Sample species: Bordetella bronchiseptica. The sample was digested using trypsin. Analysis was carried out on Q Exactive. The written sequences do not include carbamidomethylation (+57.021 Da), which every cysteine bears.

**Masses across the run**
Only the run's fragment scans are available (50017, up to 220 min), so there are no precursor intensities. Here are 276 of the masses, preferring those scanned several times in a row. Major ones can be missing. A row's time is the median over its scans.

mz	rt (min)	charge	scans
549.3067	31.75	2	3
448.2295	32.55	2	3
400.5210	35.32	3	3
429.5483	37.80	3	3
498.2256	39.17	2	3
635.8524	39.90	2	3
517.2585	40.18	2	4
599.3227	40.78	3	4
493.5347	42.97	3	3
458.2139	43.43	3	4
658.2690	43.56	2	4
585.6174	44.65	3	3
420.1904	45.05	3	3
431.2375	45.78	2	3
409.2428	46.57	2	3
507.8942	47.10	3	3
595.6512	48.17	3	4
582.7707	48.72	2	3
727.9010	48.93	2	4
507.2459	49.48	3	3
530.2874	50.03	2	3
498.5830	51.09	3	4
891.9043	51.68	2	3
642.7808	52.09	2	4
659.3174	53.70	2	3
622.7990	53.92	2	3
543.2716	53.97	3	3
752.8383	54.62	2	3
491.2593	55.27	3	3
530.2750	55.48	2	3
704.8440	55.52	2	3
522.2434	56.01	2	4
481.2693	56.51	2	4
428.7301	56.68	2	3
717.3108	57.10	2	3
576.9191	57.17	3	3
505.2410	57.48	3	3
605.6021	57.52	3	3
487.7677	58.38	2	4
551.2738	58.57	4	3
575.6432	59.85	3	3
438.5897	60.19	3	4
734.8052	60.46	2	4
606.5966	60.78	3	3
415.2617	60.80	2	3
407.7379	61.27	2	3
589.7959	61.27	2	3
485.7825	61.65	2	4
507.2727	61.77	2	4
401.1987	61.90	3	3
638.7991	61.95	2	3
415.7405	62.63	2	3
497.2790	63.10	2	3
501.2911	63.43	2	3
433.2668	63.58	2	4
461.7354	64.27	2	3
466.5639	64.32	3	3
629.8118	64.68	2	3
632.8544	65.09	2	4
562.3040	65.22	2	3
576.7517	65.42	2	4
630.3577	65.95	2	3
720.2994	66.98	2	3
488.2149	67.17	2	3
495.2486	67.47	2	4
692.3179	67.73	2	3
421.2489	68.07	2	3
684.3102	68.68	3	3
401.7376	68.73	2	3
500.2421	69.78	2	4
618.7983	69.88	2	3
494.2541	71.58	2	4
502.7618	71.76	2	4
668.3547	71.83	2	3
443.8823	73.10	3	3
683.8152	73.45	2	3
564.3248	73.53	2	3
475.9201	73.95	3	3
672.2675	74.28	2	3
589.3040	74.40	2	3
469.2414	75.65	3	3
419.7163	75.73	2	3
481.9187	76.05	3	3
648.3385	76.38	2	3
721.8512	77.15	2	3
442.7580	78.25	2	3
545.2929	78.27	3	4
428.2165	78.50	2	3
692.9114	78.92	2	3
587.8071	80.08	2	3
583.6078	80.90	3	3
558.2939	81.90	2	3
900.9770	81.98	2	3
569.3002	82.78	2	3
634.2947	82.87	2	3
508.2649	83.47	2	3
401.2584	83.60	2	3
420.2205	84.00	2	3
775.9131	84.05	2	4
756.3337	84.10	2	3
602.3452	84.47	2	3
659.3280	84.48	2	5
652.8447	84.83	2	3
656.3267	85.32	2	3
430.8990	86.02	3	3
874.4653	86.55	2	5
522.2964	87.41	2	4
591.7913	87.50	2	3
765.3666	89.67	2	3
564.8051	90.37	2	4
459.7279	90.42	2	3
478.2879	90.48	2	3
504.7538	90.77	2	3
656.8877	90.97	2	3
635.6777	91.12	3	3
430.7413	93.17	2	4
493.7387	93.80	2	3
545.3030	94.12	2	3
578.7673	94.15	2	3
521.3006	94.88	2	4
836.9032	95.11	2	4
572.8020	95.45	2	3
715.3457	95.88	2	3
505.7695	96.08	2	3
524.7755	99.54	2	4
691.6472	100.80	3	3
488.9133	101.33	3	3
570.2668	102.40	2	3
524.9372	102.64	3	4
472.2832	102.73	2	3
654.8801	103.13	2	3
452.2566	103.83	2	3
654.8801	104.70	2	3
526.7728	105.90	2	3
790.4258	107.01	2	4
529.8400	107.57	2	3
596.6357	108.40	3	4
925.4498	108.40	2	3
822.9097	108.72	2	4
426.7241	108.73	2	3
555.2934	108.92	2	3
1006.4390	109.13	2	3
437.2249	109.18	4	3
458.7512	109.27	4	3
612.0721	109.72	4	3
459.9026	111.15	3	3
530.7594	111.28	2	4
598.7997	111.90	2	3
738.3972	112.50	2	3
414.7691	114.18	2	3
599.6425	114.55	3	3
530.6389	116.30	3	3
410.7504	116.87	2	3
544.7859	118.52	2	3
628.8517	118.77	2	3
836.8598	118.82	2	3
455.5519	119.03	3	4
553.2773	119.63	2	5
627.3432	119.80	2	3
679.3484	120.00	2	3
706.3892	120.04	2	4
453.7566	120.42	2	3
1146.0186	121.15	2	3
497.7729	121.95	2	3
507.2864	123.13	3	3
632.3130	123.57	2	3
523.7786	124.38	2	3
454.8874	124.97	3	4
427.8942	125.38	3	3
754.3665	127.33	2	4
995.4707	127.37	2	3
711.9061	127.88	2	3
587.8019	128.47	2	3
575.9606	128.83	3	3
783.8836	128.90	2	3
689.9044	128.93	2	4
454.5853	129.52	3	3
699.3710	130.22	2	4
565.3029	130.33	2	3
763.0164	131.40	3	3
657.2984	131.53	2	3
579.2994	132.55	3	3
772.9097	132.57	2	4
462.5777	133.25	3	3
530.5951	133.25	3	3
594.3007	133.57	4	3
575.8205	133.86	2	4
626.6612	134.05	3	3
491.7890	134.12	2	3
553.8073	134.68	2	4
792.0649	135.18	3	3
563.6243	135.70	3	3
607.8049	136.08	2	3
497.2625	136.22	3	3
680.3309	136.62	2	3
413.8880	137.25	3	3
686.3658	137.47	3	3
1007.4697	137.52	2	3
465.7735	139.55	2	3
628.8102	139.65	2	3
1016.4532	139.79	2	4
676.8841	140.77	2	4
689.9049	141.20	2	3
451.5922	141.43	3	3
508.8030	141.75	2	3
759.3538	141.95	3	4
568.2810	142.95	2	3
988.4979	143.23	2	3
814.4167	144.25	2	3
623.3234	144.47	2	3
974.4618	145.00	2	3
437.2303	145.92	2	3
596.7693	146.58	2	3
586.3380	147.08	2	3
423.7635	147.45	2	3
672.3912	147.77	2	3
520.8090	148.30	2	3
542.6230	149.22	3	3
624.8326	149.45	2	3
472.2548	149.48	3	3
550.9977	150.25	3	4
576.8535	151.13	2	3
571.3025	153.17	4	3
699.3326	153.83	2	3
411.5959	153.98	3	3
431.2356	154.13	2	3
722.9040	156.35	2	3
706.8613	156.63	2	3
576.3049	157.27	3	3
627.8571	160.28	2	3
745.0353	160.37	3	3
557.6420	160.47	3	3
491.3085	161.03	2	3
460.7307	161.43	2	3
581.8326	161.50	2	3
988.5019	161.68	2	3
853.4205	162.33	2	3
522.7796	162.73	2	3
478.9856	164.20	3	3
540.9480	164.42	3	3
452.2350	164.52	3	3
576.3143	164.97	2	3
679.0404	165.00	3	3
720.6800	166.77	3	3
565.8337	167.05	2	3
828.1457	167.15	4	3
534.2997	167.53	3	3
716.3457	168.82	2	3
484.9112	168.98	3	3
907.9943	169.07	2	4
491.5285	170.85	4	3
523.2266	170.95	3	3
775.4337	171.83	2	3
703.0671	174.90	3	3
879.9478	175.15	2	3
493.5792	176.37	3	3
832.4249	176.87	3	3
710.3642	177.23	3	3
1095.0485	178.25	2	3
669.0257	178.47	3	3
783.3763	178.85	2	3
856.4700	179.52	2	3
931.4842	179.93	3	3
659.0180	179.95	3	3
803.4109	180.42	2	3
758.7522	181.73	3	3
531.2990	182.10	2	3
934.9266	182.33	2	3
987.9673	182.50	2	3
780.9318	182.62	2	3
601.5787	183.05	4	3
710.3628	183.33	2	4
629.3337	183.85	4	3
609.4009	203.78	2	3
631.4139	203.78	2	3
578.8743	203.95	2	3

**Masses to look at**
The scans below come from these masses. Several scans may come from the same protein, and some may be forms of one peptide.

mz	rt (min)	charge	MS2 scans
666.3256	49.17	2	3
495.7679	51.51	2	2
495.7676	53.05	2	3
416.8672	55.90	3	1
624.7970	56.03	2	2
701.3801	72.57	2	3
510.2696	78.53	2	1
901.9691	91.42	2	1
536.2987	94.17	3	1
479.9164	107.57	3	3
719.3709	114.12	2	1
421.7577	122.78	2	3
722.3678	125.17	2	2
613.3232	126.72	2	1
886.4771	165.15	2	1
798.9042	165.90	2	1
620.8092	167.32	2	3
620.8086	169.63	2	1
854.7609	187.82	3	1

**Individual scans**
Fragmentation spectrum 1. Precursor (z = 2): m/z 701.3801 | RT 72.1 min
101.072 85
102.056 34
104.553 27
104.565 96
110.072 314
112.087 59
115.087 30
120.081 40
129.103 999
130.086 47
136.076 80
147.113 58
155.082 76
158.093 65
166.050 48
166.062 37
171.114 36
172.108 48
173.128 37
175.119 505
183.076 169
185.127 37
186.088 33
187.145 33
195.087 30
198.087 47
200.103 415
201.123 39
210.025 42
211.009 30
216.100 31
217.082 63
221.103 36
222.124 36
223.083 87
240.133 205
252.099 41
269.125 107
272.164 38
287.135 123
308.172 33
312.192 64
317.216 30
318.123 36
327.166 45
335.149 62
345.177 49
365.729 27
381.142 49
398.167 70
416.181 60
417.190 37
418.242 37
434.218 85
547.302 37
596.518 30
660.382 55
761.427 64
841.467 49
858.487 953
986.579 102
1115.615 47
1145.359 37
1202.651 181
Leading candidate: AQSEKPTLIVCR
Estimated probability: 99%
Not ruled out: n/a
From: Transketolase (tktA, A0A0H3LSS7)
Peaks accounted for: 175.119 (y1), 335.149 (y2), 434.218 (y3), 547.302 (y4), 660.382 (y5), 761.427 (y6), 858.487 (y7), 986.579 (y8), 1115.615 (y9), 1202.651 (y10), 200.103 (b2), 287.135 (b3), 416.181 (b4), 158.093 (y1-NH3), 318.123 (y2-NH3), 417.190 (y3-NH3), 841.467 (y7-NH3), 183.076 (b2-NH3), 269.125 (b3-H2O), 398.167 (b4-H2O), 172.108 (a2), 198.087 (int(QS-H2O)), 216.100 (int(QS)), 217.082 (int(SE)), 312.192 (int(PTL)), 327.166 (int(SEK-H2O)), 345.177 (int(SEK)), 101.072 (immonium Q), 102.056 (immonium E), 112.087 (immonium R-NH3)

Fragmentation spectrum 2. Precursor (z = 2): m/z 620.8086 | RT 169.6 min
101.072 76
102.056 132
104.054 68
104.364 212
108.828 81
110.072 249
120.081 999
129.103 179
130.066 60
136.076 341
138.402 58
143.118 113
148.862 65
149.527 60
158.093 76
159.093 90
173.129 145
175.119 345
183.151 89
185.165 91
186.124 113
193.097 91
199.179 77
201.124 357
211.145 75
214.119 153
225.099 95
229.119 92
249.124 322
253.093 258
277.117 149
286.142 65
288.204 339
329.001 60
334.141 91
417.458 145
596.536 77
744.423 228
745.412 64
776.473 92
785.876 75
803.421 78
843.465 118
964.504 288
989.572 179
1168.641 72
Leading candidate: FEGYGWNVIR
Estimated probability: 99%
Not ruled out: n/a
From: Transketolase (tktA, A0A0H3LSS7)
Peaks accounted for: 175.119 (y1), 288.204 (y2), 744.423 (y6), 964.504 (y8), 277.117 (b2), 334.141 (b3), 158.093 (y1-NH3), 249.124 (a2), 186.124 (int(NV-CO)), 214.119 (int(NV)), 102.056 (immonium E), 120.081 (immonium F), 136.076 (immonium Y), 159.093 (immonium W)

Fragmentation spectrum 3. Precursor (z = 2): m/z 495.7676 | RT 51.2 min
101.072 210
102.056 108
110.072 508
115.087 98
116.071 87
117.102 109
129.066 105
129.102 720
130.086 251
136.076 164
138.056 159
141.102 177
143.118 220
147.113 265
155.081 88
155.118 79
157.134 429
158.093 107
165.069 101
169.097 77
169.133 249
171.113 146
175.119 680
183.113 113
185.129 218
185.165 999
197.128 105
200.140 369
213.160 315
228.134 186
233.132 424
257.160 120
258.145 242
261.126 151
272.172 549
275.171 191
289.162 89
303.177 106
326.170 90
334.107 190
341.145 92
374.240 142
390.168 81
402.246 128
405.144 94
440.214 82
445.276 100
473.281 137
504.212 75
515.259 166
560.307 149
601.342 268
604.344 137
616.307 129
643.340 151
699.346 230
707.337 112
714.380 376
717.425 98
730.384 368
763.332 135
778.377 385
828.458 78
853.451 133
Leading candidate: VLAM(+15.99)DAVQK
Estimated probability: 99%
Not ruled out: n/a
From: Transketolase (tktA, A0A0H3LSS7)
Peaks accounted for: 147.113 (y1), 275.171 (y2), 374.240 (y3), 445.276 (y4), 560.307 (y5), 707.337 (y6), 778.377 (y7), 213.160 (b2), 129.102 (y1-H2O), 130.086 (y1-NH3), 257.160 (y2-H2O), 258.145 (y2-NH3), 643.340 (y6-CH4SO), 714.380 (y7-CH4SO), 185.165 (a2), 334.107 (int(AM(+15.99)D)), 405.144 (int(AM(+15.99)DA)), 101.072 (immonium Q)

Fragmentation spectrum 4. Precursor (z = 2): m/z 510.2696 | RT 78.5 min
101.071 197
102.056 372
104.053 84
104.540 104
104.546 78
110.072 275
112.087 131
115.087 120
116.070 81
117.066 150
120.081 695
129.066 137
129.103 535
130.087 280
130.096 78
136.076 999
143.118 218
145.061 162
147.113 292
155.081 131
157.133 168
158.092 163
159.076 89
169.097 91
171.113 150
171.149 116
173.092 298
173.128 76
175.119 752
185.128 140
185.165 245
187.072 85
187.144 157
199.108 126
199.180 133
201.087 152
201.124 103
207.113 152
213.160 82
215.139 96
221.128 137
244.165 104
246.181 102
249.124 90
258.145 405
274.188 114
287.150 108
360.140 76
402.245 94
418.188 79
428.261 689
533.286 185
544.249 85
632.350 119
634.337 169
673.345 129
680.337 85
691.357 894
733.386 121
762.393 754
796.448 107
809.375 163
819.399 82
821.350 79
Leading candidate: SGLAGTMQVR
Estimated probability: 99%
Not ruled out: n/a
From: AsmA family protein (L490_0695, A0ABR4RJI0)
Peaks accounted for: 175.119 (y1), 274.188 (y2), 402.245 (y3), 533.286 (y4), 634.337 (y5), 691.357 (y6), 762.393 (y7), 145.061 (b2), 258.145 (b3), 158.092 (y1-NH3), 673.345 (y6-H2O), 117.066 (a2), 101.071 (immonium Q), 104.053 (immonium M), 112.087 (immonium R-NH3)

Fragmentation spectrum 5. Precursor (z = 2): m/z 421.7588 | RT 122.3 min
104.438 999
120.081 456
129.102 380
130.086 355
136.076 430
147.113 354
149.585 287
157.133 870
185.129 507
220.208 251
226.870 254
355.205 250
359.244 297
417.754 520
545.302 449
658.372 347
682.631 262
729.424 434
Leading candidate: LALADAIR
Estimated probability: 80%
Not ruled out: something else (confidence 20%)
From: Transketolase (tktA, A0A0H3LSS7), if the peptide is right
Peaks accounted for: 359.244 (y3), 545.302 (y5), 729.424 (y7), 185.129 (b2), 157.133 (a2)

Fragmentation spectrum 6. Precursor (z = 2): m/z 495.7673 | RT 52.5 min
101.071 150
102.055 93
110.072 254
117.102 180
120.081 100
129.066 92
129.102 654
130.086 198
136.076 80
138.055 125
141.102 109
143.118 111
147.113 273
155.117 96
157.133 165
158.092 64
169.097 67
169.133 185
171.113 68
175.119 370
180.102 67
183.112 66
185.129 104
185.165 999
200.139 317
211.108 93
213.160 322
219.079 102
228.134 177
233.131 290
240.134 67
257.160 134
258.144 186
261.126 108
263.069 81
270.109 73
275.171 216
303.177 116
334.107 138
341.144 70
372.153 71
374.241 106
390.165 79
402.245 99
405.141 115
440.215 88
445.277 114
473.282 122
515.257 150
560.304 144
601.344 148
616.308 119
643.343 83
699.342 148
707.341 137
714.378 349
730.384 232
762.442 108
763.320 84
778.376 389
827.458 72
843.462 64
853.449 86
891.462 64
The same precursor as scan 3. Shared peaks include scan 3's b2, y1, y2, y3, y4, y5, y6 and y7.
Leading candidate: VLAM(+15.99)DAVQK
Estimated probability: 99%
Not ruled out: n/a
From: Transketolase (tktA, A0A0H3LSS7)
Peaks accounted for: 147.113 (y1), 275.171 (y2), 374.241 (y3), 445.277 (y4), 560.304 (y5), 707.341 (y6), 778.376 (y7), 891.462 (y8), 213.160 (b2), 129.102 (y1-H2O), 130.086 (y1-NH3), 257.160 (y2-H2O), 258.144 (y2-NH3), 643.343 (y6-CH4SO), 714.378 (y7-CH4SO), 827.458 (y8-CH4SO), 185.165 (a2), 334.107 (int(AM(+15.99)D)), 405.141 (int(AM(+15.99)DA)), 101.071 (immonium Q)

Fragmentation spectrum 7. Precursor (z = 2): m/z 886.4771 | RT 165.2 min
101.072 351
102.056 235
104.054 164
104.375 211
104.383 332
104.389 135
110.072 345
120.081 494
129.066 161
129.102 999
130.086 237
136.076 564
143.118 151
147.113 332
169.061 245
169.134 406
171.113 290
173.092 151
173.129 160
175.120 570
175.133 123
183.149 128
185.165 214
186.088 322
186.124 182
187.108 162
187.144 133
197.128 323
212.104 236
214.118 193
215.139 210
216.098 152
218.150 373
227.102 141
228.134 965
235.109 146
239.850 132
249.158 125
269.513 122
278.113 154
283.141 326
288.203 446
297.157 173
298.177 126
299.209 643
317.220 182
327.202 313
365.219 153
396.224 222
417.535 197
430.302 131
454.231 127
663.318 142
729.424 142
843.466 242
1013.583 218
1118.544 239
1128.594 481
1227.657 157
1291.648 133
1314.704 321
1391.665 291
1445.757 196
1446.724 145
Leading candidate: LGGVMSVDAVNGNQLVAK
Estimated probability: 90%
Not ruled out: n/a
From: AsmA family protein (L490_0695, A0ABR4RJI0)
Peaks accounted for: 147.113 (y1), 218.150 (y2), 317.220 (y3), 430.302 (y4), 729.424 (y7), 843.466 (y8), 1013.583 (y10), 1128.594 (y11), 1227.657 (y12), 1314.704 (y13), 1445.757 (y14), 171.113 (b2), 228.134 (b3), 327.202 (b4), 129.102 (y1-H2O), 130.086 (y1-NH3), 299.209 (y3-H2O), 143.118 (a2), 214.118 (int(GGV)), 101.072 (immonium Q), 104.054 (immonium M)

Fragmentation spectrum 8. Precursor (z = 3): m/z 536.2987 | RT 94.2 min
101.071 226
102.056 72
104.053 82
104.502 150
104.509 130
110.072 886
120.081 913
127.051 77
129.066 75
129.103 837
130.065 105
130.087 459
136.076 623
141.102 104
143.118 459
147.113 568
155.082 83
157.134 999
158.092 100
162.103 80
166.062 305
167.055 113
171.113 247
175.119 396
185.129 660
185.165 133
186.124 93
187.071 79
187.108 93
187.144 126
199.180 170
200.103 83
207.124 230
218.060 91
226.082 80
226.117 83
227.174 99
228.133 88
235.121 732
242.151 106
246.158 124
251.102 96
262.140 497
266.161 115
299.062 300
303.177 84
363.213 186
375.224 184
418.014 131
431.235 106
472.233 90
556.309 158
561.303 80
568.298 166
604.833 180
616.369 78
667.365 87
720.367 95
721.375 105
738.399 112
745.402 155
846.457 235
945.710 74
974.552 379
Leading candidate: LAVDPHKTELQIDK
Estimated probability: 99%
Not ruled out: n/a
From: AsmA family protein (L490_0695, A0ABR4RJI0)
Peaks accounted for: 147.113 (y1), 262.140 (y2), 375.224 (y3), 616.369 (y5), 745.402 (y6), 846.457 (y7), 974.552 (y8), 556.309 (y9²⁺), 604.833 (y10²⁺), 185.129 (b2), 129.103 (y1-H2O), 130.087 (y1-NH3), 738.399 (y13-H2O²⁺), 157.134 (a2), 363.213 (int(PHK)), 101.071 (immonium Q), 102.056 (immonium E), 110.072 (immonium H)
Further peaks fit a co-eluting peptide: QDFDYQAAVHQGAR, charge 3, m/z 535.92; its peaks: 175.119 (y1), 246.158 (y2), 303.177 (y3), 431.235 (y4), 568.298 (y5), 667.365 (y6)

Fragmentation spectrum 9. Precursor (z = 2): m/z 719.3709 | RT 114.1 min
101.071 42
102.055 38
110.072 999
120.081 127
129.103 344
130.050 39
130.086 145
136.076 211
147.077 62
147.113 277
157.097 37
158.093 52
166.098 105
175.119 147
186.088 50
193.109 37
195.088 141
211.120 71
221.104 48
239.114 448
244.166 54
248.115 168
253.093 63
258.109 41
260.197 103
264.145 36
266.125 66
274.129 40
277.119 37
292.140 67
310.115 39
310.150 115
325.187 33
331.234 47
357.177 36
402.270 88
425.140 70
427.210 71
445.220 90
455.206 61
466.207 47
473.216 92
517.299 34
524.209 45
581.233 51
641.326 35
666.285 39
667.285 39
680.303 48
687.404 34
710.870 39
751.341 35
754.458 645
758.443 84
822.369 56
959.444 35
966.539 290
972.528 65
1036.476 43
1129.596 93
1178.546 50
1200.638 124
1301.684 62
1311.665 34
Leading candidate: GVDGHDVAAVDAAIK
Estimated probability: 99%
Not ruled out: n/a
From: Transketolase (tktA, A0A0H3LSS7)
Peaks accounted for: 147.113 (y1), 260.197 (y2), 331.234 (y3), 402.270 (y4), 517.299 (y5), 687.404 (y7), 758.443 (y8), 972.528 (y10), 641.326 (y13²⁺), 157.097 (b2), 466.207 (b5), 581.233 (b6), 680.303 (b7), 751.341 (b8), 822.369 (b9), 1036.476 (b11), 1178.546 (b13), 130.086 (y1-NH3), 129.103 (a2), 258.109 (int(DAA)), 310.115 (int(DGH)), 357.177 (int(DVAA)), 425.140 (int(DGHD)), 110.072 (immonium H)
Further peaks fit a co-eluting peptide: HTAYPDPVQAALR, charge 2, m/z 719.87; its peaks: 175.119 (y1), 239.114 (b2), 310.150 (b3), 473.216 (b4), 754.458 (y7), 966.539 (y9), 1129.596 (y10), 1200.638 (y11), 1301.684 (y12)

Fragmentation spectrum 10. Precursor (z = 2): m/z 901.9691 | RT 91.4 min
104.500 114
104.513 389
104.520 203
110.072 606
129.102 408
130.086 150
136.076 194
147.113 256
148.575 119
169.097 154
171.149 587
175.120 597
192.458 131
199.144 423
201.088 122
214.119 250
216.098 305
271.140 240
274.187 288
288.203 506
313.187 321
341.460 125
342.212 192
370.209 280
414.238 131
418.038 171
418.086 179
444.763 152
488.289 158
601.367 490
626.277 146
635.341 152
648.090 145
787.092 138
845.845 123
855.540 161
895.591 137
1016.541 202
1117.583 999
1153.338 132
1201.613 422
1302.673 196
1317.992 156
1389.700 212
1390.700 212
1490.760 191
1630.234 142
Leading candidate: VVNTSTGQDGKDLAELR
Estimated probability: 99%
Not ruled out: n/a
From: AsmA family protein (L490_0695, A0ABR4RJI0)
Peaks accounted for: 175.120 (y1), 288.203 (y2), 488.289 (y4), 601.367 (y5), 1016.541 (y9), 1201.613 (y11), 1302.673 (y12), 1389.700 (y13), 1490.760 (y14), 199.144 (b2), 313.187 (b3), 414.238 (b4), 171.149 (a2), 1390.700 (y13 iso1)

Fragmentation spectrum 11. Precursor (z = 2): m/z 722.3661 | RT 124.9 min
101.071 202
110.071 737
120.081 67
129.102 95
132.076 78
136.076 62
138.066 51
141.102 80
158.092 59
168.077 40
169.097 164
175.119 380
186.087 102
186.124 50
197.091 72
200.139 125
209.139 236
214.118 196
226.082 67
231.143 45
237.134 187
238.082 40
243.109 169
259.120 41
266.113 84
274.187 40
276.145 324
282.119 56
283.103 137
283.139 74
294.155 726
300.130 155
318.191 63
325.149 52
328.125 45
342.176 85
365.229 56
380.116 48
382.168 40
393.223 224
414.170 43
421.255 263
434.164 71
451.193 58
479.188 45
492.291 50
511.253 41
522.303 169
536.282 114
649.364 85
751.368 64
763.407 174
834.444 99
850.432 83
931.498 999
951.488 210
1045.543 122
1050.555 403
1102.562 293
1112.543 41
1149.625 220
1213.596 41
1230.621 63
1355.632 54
Leading candidate: VNQGNPANIDFVR
Estimated probability: 90%
Not ruled out: n/a
From: AsmA family protein (L490_0695, A0ABR4RJI0)
Peaks accounted for: 175.119 (y1), 274.187 (y2), 421.255 (y3), 536.282 (y4), 649.364 (y5), 763.407 (y6), 834.444 (y7), 931.498 (y8), 1045.543 (y9), 1102.562 (y10), 1230.621 (y11), 214.118 (b2), 342.176 (b3), 158.092 (y1-NH3), 1213.596 (y11-NH3), 197.091 (b2-NH3), 325.149 (b3-NH3), 382.168 (b4-NH3), 186.124 (a2), 283.139 (int(NPA)), 300.130 (int(NQG)), 414.170 (int(NQGN)), 511.253 (int(PANID)), 101.071 (immonium Q), 120.081 (immonium F)
Further peaks fit a co-eluting peptide: GVHVVTVNDYLAR, charge 2, m/z 721.89; its peaks: 294.155 (b3), 393.223 (b4), 492.291 (b5), 522.303 (y4), 751.368 (y6), 951.488 (y8), 1050.555 (y9), 1149.625 (y10)

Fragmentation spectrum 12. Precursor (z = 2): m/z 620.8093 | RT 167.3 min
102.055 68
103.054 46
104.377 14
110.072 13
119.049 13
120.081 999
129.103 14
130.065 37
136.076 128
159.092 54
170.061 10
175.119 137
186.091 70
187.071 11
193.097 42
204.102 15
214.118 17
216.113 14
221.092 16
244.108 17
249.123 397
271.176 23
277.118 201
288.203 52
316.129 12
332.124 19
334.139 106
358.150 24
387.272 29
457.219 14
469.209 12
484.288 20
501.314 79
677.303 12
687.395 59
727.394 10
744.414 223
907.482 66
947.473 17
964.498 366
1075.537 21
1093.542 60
Same precursor as scan 2, but 2 min earlier. Shared peaks include scan 2's b2, b3, y1, y2, y6 and y8.
Leading candidate: FEGYGWNVIR
Estimated probability: 99%
Not ruled out: n/a
From: Transketolase (tktA, A0A0H3LSS7)
Peaks accounted for: 175.119 (y1), 288.203 (y2), 387.272 (y3), 501.314 (y4), 687.395 (y5), 744.414 (y6), 907.482 (y7), 964.498 (y8), 1093.542 (y9), 277.118 (b2), 334.139 (b3), 271.176 (y2-NH3), 484.288 (y4-NH3), 727.394 (y6-NH3), 947.473 (y8-NH3), 1075.537 (y9-H2O), 316.129 (b3-H2O), 249.123 (a2), 187.071 (int(EG)), 193.097 (int(GY-CO)), 214.118 (int(NV)), 216.113 (int(GW-CO)), 221.092 (int(GY)), 244.108 (int(GW)), 358.150 (int(GWN)), 457.219 (int(GWNV)), 102.055 (immonium E), 120.081 (immonium F), 136.076 (immonium Y), 159.092 (immonium W)

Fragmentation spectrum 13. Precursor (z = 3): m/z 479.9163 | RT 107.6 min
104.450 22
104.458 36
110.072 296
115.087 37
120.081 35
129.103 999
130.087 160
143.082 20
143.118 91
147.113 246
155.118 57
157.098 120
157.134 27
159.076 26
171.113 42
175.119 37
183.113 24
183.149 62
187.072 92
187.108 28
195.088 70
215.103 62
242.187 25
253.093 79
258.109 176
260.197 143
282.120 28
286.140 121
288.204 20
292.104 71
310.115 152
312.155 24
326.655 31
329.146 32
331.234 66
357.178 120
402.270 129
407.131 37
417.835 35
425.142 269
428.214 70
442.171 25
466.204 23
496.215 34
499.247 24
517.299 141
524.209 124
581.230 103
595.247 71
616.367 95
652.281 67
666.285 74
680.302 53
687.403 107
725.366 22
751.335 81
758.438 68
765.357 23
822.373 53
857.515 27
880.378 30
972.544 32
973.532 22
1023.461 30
Same neutral mass as scan 9, at another charge, but 7 min earlier. Recurring here: scan 9's y1, y2, y3, y4, y5, y7, y8 and y10.
Leading candidate: GVDGHDVAAVDAAIK
Estimated probability: 99%
Not ruled out: n/a
From: Transketolase (tktA, A0A0H3LSS7)
Peaks accounted for: 147.113 (y1), 260.197 (y2), 331.234 (y3), 402.270 (y4), 517.299 (y5), 616.367 (y6), 687.403 (y7), 758.438 (y8), 857.515 (y9), 972.544 (y10), 157.098 (b2), 329.146 (b4), 466.204 (b5), 581.230 (b6), 680.302 (b7), 751.335 (b8), 822.373 (b9), 130.087 (y1-NH3), 242.187 (y2-H2O), 129.103 (a2), 115.087 (int(AA-CO)), 143.082 (int(AA)), 143.118 (int(VA-CO)), 159.076 (int(DA-CO)), 171.113 (int(VA)), 187.072 (int(DA)), 187.108 (int(VD-CO)), 195.088 (int(GH)), 215.103 (int(VD)), 253.093 (int(HD)), 258.109 (int(DAA)), 286.140 (int(DVA)), 310.115 (int(DGH)), 357.178 (int(DVAA)), 425.142 (int(DGHD)), 110.072 (immonium H)

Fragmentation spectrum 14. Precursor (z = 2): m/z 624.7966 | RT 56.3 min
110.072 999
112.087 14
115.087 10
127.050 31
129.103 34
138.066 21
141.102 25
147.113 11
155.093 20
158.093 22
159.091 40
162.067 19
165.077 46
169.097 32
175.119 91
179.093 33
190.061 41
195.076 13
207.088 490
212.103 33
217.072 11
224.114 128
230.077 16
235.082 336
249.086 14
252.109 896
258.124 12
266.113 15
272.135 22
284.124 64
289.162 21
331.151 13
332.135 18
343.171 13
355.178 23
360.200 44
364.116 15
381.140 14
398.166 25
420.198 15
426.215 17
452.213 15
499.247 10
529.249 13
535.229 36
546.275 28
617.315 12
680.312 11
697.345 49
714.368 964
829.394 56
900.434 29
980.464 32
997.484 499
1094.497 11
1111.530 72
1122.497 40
Leading candidate: HNPADPAWANR
Estimated probability: 99%
Not ruled out: n/a
From: Transketolase (tktA, A0A0H3LSS7)
Peaks accounted for: 175.119 (y1), 289.162 (y2), 360.200 (y3), 546.275 (y4), 617.315 (y5), 714.368 (y6), 829.394 (y7), 900.434 (y8), 997.484 (y9), 499.247 (y9²⁺), 1111.530 (y10), 252.109 (b2), 420.198 (b4), 535.229 (b5), 158.093 (y1-NH3), 272.135 (y2-NH3), 343.171 (y3-NH3), 529.249 (y4-NH3), 697.345 (y6-NH3), 980.464 (y9-NH3), 1094.497 (y10-NH3), 235.082 (b2-NH3), 331.151 (b3-H2O), 332.135 (b3-NH3), 224.114 (a2), 141.102 (int(PA-CO)), 169.097 (int(PA)), 212.103 (int(NP)), 258.124 (int(AW)), 284.124 (int(PAD)), 355.178 (int(PAW)), 398.166 (int(NPAD)), 426.215 (int(PAWA)), 452.213 (int(PADPA)), 110.072 (immonium H), 112.087 (immonium R-NH3), 159.091 (immonium W)

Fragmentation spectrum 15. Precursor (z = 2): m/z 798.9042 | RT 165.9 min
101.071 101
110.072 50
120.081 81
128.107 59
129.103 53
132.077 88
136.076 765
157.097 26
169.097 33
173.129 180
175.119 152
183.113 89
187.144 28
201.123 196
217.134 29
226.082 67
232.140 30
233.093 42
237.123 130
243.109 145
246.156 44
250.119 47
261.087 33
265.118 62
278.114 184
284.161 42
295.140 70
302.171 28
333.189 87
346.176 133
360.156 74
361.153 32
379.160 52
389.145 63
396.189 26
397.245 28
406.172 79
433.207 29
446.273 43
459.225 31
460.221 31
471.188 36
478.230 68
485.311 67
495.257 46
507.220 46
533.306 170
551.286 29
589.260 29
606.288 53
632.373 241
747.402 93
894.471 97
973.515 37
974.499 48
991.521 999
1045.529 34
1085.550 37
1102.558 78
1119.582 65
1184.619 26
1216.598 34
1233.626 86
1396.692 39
Leading candidate: VTYNQPFDVSLSAR
Estimated probability: 99%
Not ruled out: n/a
From: AsmA family protein (L490_0695, A0ABR4RJI0)
Peaks accounted for: 175.119 (y1), 246.156 (y2), 333.189 (y3), 446.273 (y4), 533.306 (y5), 632.373 (y6), 747.402 (y7), 894.471 (y8), 991.521 (y9), 1119.582 (y10), 1233.626 (y11), 1396.692 (y12), 201.123 (b2), 478.230 (b4), 606.288 (b5), 973.515 (y9-H2O), 974.499 (y9-NH3), 1102.558 (y10-NH3), 551.286 (y10-H2O²⁺), 1216.598 (y11-NH3), 183.113 (b2-H2O), 346.176 (b3-H2O), 460.221 (b4-H2O), 589.260 (b5-NH3), 173.129 (a2), 237.123 (int(TY-CO)), 243.109 (int(NQ)), 250.119 (int(YN-CO)), 265.118 (int(TY)), 278.114 (int(YN)), 360.156 (int(PFD)), 361.153 (int(TYN-H2O)), 379.160 (int(TYN)), 406.172 (int(YNQ)), 459.225 (int(PFDV)), 507.220 (int(TYNQ)), 101.071 (immonium Q), 120.081 (immonium F), 136.076 (immonium Y)

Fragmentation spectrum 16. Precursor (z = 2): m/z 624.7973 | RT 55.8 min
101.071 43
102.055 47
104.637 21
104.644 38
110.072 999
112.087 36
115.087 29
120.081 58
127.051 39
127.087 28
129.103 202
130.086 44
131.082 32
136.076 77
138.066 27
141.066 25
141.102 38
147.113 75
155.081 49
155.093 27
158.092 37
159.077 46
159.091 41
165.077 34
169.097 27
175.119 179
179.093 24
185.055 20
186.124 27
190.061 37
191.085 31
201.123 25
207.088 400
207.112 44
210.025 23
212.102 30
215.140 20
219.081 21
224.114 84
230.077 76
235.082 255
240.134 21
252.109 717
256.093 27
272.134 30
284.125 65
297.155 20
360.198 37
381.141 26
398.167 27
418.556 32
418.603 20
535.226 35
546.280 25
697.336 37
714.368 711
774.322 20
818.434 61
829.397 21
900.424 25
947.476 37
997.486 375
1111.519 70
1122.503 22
The same precursor as scan 14. Shared peaks include that scan's y1, y3, y4, y6, y7, y8, y9 and y10.
Leading candidate: HNPADPAWANR
Estimated probability: 99%
Not ruled out: n/a
From: Transketolase (tktA, A0A0H3LSS7)
Peaks accounted for: 175.119 (y1), 360.198 (y3), 546.280 (y4), 714.368 (y6), 829.397 (y7), 900.424 (y8), 997.486 (y9), 1111.519 (y10), 252.109 (b2), 535.226 (b5), 158.092 (y1-NH3), 272.134 (y2-NH3), 697.336 (y6-NH3), 235.082 (b2-NH3), 224.114 (a2), 141.102 (int(PA-CO)), 169.097 (int(PA)), 212.102 (int(NP)), 284.125 (int(PAD)), 398.167 (int(NPAD)), 110.072 (immonium H), 112.087 (immonium R-NH3), 159.091 (immonium W)

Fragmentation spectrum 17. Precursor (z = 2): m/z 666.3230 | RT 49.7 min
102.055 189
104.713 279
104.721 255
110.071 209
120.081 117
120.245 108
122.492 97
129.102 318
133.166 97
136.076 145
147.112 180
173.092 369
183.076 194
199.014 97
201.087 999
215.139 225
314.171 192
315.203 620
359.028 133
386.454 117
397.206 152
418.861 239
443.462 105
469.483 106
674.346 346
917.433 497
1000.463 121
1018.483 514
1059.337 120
Leading candidate: EALTGGEGASGSPAK
Estimated probability: 90%
Not ruled out: n/a
From: AsmA family protein (L490_0695, A0ABR4RJI0)
Peaks accounted for: 147.112 (y1), 315.203 (y3), 674.346 (y8), 917.433 (y11), 1018.483 (y12), 201.087 (b2), 314.171 (b3), 129.102 (y1-H2O), 1000.463 (y12-H2O), 183.076 (b2-H2O), 397.206 (b4-H2O), 102.055 (a1), 173.092 (a2), 215.139 (int(LT))

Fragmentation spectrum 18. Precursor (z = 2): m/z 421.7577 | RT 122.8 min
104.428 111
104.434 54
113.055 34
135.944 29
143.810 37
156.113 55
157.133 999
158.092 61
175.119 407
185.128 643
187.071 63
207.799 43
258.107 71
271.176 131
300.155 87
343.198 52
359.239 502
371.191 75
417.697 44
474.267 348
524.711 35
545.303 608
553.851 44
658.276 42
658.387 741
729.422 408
Leading candidate: LALADAIR
Estimated probability: 99%
Not ruled out: n/a
From: Transketolase (tktA, A0A0H3LSS7)
Peaks accounted for: 175.119 (y1), 359.239 (y3), 474.267 (y4), 545.303 (y5), 658.387 (y6), 729.422 (y7), 185.128 (b2), 158.092 (y1-NH3), 271.176 (y2-NH3), 157.133 (a2), 187.071 (int(AD)), 258.107 (int(ADA)), 300.155 (int(LAD)), 371.191 (int(ALAD))

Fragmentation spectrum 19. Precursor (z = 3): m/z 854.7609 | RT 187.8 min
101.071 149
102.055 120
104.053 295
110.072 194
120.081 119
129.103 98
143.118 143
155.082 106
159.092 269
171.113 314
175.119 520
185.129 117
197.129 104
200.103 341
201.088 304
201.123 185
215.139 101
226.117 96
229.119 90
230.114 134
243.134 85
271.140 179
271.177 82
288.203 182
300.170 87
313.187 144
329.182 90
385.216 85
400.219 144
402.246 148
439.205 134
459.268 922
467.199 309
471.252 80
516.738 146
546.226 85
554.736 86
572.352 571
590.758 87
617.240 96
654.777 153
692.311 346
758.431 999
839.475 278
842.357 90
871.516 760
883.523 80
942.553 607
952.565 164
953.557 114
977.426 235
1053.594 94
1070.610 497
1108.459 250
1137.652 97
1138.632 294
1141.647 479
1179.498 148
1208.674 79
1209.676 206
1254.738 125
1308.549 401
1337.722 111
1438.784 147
Leading candidate: ANSGHPGAPMGMAEIAQALWLGNLR
Estimated probability: 99%
Not ruled out: n/a
From: Transketolase (tktA, A0A0H3LSS7)
Peaks accounted for: 175.119 (y1), 288.203 (y2), 402.246 (y3), 459.268 (y4), 572.352 (y5), 758.431 (y6), 871.516 (y7), 942.553 (y8), 1070.610 (y9), 1141.647 (y10), 1254.738 (y11), 467.199 (b5), 692.311 (b8), 977.426 (b11), 1108.459 (b12), 554.736 (b12²⁺), 1179.498 (b13), 1308.549 (b14), 654.777 (b14²⁺), 271.177 (y2-NH3), 385.216 (y3-NH3), 1053.594 (y9-NH3), 546.226 (b12-NH3²⁺), 439.205 (a5), 143.118 (int(LG-CO)), 155.082 (int(PG)), 171.113 (int(LG)), 185.129 (int(IA)), 200.103 (int(AQ)), 201.088 (int(AE)), 215.139 (int(EI-CO)), 226.117 (int(PGA)), 243.134 (int(EI)), 271.140 (int(AQA)), 300.170 (int(LW)), 313.187 (int(IAQ)), 617.240 (int(PMGMAE)), 101.071 (immonium Q), 102.055 (immonium E), 104.053 (immonium M), 110.072 (immonium H), 159.092 (immonium W)

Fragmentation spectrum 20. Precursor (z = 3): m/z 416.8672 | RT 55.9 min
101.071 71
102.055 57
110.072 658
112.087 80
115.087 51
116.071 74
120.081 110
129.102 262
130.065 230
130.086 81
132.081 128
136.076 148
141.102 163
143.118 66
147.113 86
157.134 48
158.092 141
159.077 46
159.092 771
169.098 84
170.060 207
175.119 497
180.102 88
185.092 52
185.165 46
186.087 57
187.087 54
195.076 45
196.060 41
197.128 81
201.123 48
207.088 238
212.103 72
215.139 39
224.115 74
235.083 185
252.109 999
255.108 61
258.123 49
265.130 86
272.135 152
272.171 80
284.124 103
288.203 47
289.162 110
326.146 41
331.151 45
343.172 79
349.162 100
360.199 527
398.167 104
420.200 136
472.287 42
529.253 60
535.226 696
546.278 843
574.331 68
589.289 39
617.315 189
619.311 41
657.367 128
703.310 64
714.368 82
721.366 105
The same neutral mass as scan 16, at another charge and at about the same time. Shared peaks include that scan's b2, b5, y1, y3, y4 and y6.
Leading candidate: HNPADPAWANR
Estimated probability: 99%
Not ruled out: n/a
From: Transketolase (tktA, A0A0H3LSS7)
Peaks accounted for: 175.119 (y1), 289.162 (y2), 360.199 (y3), 546.278 (y4), 617.315 (y5), 714.368 (y6), 252.109 (b2), 349.162 (b3), 420.200 (b4), 535.226 (b5), 703.310 (b7), 158.092 (y1-NH3), 272.135 (y2-NH3), 343.172 (y3-NH3), 529.253 (y4-NH3), 265.130 (y4-NH3²⁺), 235.083 (b2-NH3), 331.151 (b3-H2O), 224.115 (a2), 141.102 (int(PA-CO)), 169.098 (int(PA)), 186.087 (int(AN)), 212.103 (int(NP)), 258.123 (int(AW)), 284.124 (int(PAD)), 398.167 (int(NPAD)), 110.072 (immonium H), 112.087 (immonium R-NH3), 159.092 (immonium W)

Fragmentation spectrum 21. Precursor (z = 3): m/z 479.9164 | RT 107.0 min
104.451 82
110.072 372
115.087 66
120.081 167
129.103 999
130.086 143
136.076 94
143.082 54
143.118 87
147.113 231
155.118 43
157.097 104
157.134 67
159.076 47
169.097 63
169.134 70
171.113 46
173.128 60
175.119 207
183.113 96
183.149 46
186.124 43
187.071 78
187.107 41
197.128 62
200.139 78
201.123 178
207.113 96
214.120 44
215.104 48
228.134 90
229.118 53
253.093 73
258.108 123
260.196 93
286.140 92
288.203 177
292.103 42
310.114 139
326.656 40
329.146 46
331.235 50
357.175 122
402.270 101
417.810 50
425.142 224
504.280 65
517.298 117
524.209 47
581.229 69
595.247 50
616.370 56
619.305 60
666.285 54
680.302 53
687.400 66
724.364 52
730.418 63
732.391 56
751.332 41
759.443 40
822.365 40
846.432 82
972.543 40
The same neutral mass as scan 9, at another charge, but 7 min earlier. Shared peaks include scan 9's b9, y1, y2, y3, y4, y5, y7 and y10.
Leading candidate: GVDGHDVAAVDAAIK
Estimated probability: 99%
Not ruled out: n/a
From: Transketolase (tktA, A0A0H3LSS7)
Peaks accounted for: 147.113 (y1), 260.196 (y2), 331.235 (y3), 402.270 (y4), 517.298 (y5), 616.370 (y6), 687.400 (y7), 972.543 (y10), 157.097 (b2), 329.146 (b4), 581.229 (b6), 680.302 (b7), 751.332 (b8), 822.365 (b9), 130.086 (y1-NH3), 129.103 (a2), 115.087 (int(AA-CO)), 143.082 (int(AA)), 143.118 (int(VA-CO)), 159.076 (int(DA-CO)), 171.113 (int(VA)), 187.071 (int(DA)), 187.107 (int(VD-CO)), 215.104 (int(VD)), 253.093 (int(HD)), 258.108 (int(DAA)), 286.140 (int(DVA)), 310.114 (int(DGH)), 357.175 (int(DVAA)), 425.142 (int(DGHD)), 110.072 (immonium H)
Further peaks fit a co-eluting peptide: INIDTDIR, charge 2, m/z 480.26; its peaks: 175.119 (y1), 228.134 (b2), 288.203 (y2), 504.280 (y4), 619.305 (y5), 732.391 (y6), 846.432 (y7)

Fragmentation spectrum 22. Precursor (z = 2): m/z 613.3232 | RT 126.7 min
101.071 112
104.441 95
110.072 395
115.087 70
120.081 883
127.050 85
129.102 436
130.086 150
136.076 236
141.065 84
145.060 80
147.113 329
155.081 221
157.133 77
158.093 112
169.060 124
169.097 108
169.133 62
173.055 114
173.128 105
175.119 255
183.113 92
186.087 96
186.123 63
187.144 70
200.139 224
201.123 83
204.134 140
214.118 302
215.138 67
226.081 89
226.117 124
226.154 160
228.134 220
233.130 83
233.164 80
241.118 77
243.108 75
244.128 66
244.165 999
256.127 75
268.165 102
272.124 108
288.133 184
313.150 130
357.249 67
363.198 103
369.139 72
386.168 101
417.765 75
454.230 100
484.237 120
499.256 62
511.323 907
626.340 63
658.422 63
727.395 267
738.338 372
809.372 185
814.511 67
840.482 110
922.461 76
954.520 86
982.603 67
Leading candidate: GDVNITDPGLPK
Estimated probability: 99%
Not ruled out: n/a
From: AsmA family protein (L490_0695, A0ABR4RJI0)
Peaks accounted for: 147.113 (y1), 244.165 (y2), 357.249 (y3), 511.323 (y5), 727.395 (y7), 840.482 (y8), 954.520 (y9), 173.055 (b2), 272.124 (b3), 386.168 (b4), 129.102 (y1-H2O), 130.086 (y1-NH3), 226.154 (y2-H2O), 369.139 (b4-NH3), 145.060 (a2), 244.128 (a3), 268.165 (int(PGL))
Further peaks fit a co-eluting peptide: GTFLAPYDTSR, charge 2, m/z 614.31; its peaks: 175.119 (y1), 363.198 (y3), 738.338 (y6), 809.372 (y7), 922.461 (y8)

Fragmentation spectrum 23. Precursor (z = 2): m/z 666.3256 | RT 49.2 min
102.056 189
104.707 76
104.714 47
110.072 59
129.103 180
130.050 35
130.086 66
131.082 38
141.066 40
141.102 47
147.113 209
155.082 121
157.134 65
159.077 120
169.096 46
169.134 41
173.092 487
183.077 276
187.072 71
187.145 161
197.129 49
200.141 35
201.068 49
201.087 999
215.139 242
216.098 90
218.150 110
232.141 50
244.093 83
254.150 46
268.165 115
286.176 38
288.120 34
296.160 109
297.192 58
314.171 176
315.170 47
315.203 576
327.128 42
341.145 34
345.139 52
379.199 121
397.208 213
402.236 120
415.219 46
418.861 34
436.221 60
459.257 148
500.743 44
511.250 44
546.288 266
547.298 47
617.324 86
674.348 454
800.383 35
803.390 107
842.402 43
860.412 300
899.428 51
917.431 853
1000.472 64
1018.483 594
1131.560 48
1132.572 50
Same precursor as scan 17. Recurring here: that scan's b2, b3, y1, y3, y8, y11 and y12.
Leading candidate: EALTGGEGASGSPAK
Estimated probability: 99%
Not ruled out: n/a
From: AsmA family protein (L490_0695, A0ABR4RJI0)
Peaks accounted for: 147.113 (y1), 218.150 (y2), 315.203 (y3), 402.236 (y4), 459.257 (y5), 546.288 (y6), 617.324 (y7), 674.348 (y8), 803.390 (y9), 860.412 (y10), 917.431 (y11), 1018.483 (y12), 1131.560 (y13), 201.087 (b2), 314.171 (b3), 415.219 (b4), 129.103 (y1-H2O), 130.086 (y1-NH3), 200.141 (y2-H2O), 297.192 (y3-H2O), 842.402 (y10-H2O), 899.428 (y11-H2O), 1000.472 (y12-H2O), 500.743 (y12-H2O²⁺), 183.077 (b2-H2O), 296.160 (b3-H2O), 397.208 (b4-H2O), 511.250 (b6-H2O), 102.056 (a1), 173.092 (a2), 286.176 (a3), 131.082 (int(TG-CO)), 141.066 (int(TG-H2O)), 141.102 (int(PA-CO)), 159.077 (int(TG)), 169.096 (int(PA)), 187.072 (int(GE)), 187.145 (int(LT-CO)), 197.129 (int(LT-H2O)), 215.139 (int(LT)), 216.098 (int(TGG)), 244.093 (int(GGE)), 345.139 (int(TGGE)), 1132.572 (y13 iso1)

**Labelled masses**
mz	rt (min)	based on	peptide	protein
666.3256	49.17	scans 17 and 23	EALTGGEGASGSPAK	AsmA family protein (A0ABR4RJI0)
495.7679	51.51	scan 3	VLAM(+15.99)DAVQK	tktA
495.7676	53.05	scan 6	VLAM(+15.99)DAVQK	tktA
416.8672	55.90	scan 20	HNPADPAWANR	tktA
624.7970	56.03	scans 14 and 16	HNPADPAWANR	tktA
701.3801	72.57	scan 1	AQSEKPTLIVCR	tktA
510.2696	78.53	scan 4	SGLAGTMQVR	AsmA family protein (A0ABR4RJI0)
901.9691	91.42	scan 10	VVNTSTGQDGKDLAELR	AsmA family protein (A0ABR4RJI0)
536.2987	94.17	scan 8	LAVDPHKTELQIDK	AsmA family protein (A0ABR4RJI0)
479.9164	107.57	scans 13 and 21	GVDGHDVAAVDAAIK	tktA
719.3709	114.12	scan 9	GVDGHDVAAVDAAIK	tktA
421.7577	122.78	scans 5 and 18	LALADAIR	tktA
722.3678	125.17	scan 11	VNQGNPANIDFVR	AsmA family protein (A0ABR4RJI0)
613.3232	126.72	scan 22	GDVNITDPGLPK	AsmA family protein (A0ABR4RJI0)
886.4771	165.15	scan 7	LGGVMSVDAVNGNQLVAK	AsmA family protein (A0ABR4RJI0)
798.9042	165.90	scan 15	VTYNQPFDVSLSAR	AsmA family protein (A0ABR4RJI0)
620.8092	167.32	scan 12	FEGYGWNVIR	tktA
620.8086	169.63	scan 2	FEGYGWNVIR	tktA
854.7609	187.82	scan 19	ANSGHPGAPMGMAEIAQALWLGNLR	tktA

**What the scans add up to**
- Scans 1, 2, 3, 6, 9, 12, 13, 14, 16, 18, 19, 20 and 21: 7 peptides of Transketolase (tktA, A0A0H3LSS7). These scans cover residues 9-61, 209-233 and 237-248 of its 678 residues. Scan 5 may belong here too.
- Scans 4, 7, 8, 10, 11, 15, 17, 22 and 23: 8 peptides of AsmA family protein (L490_0695, A0ABR4RJI0). These scans cover residues 207-220, 315-328, 430-441, 597-614, 657-666, 735-747, 758-774 and 813-827 of its 839 residues.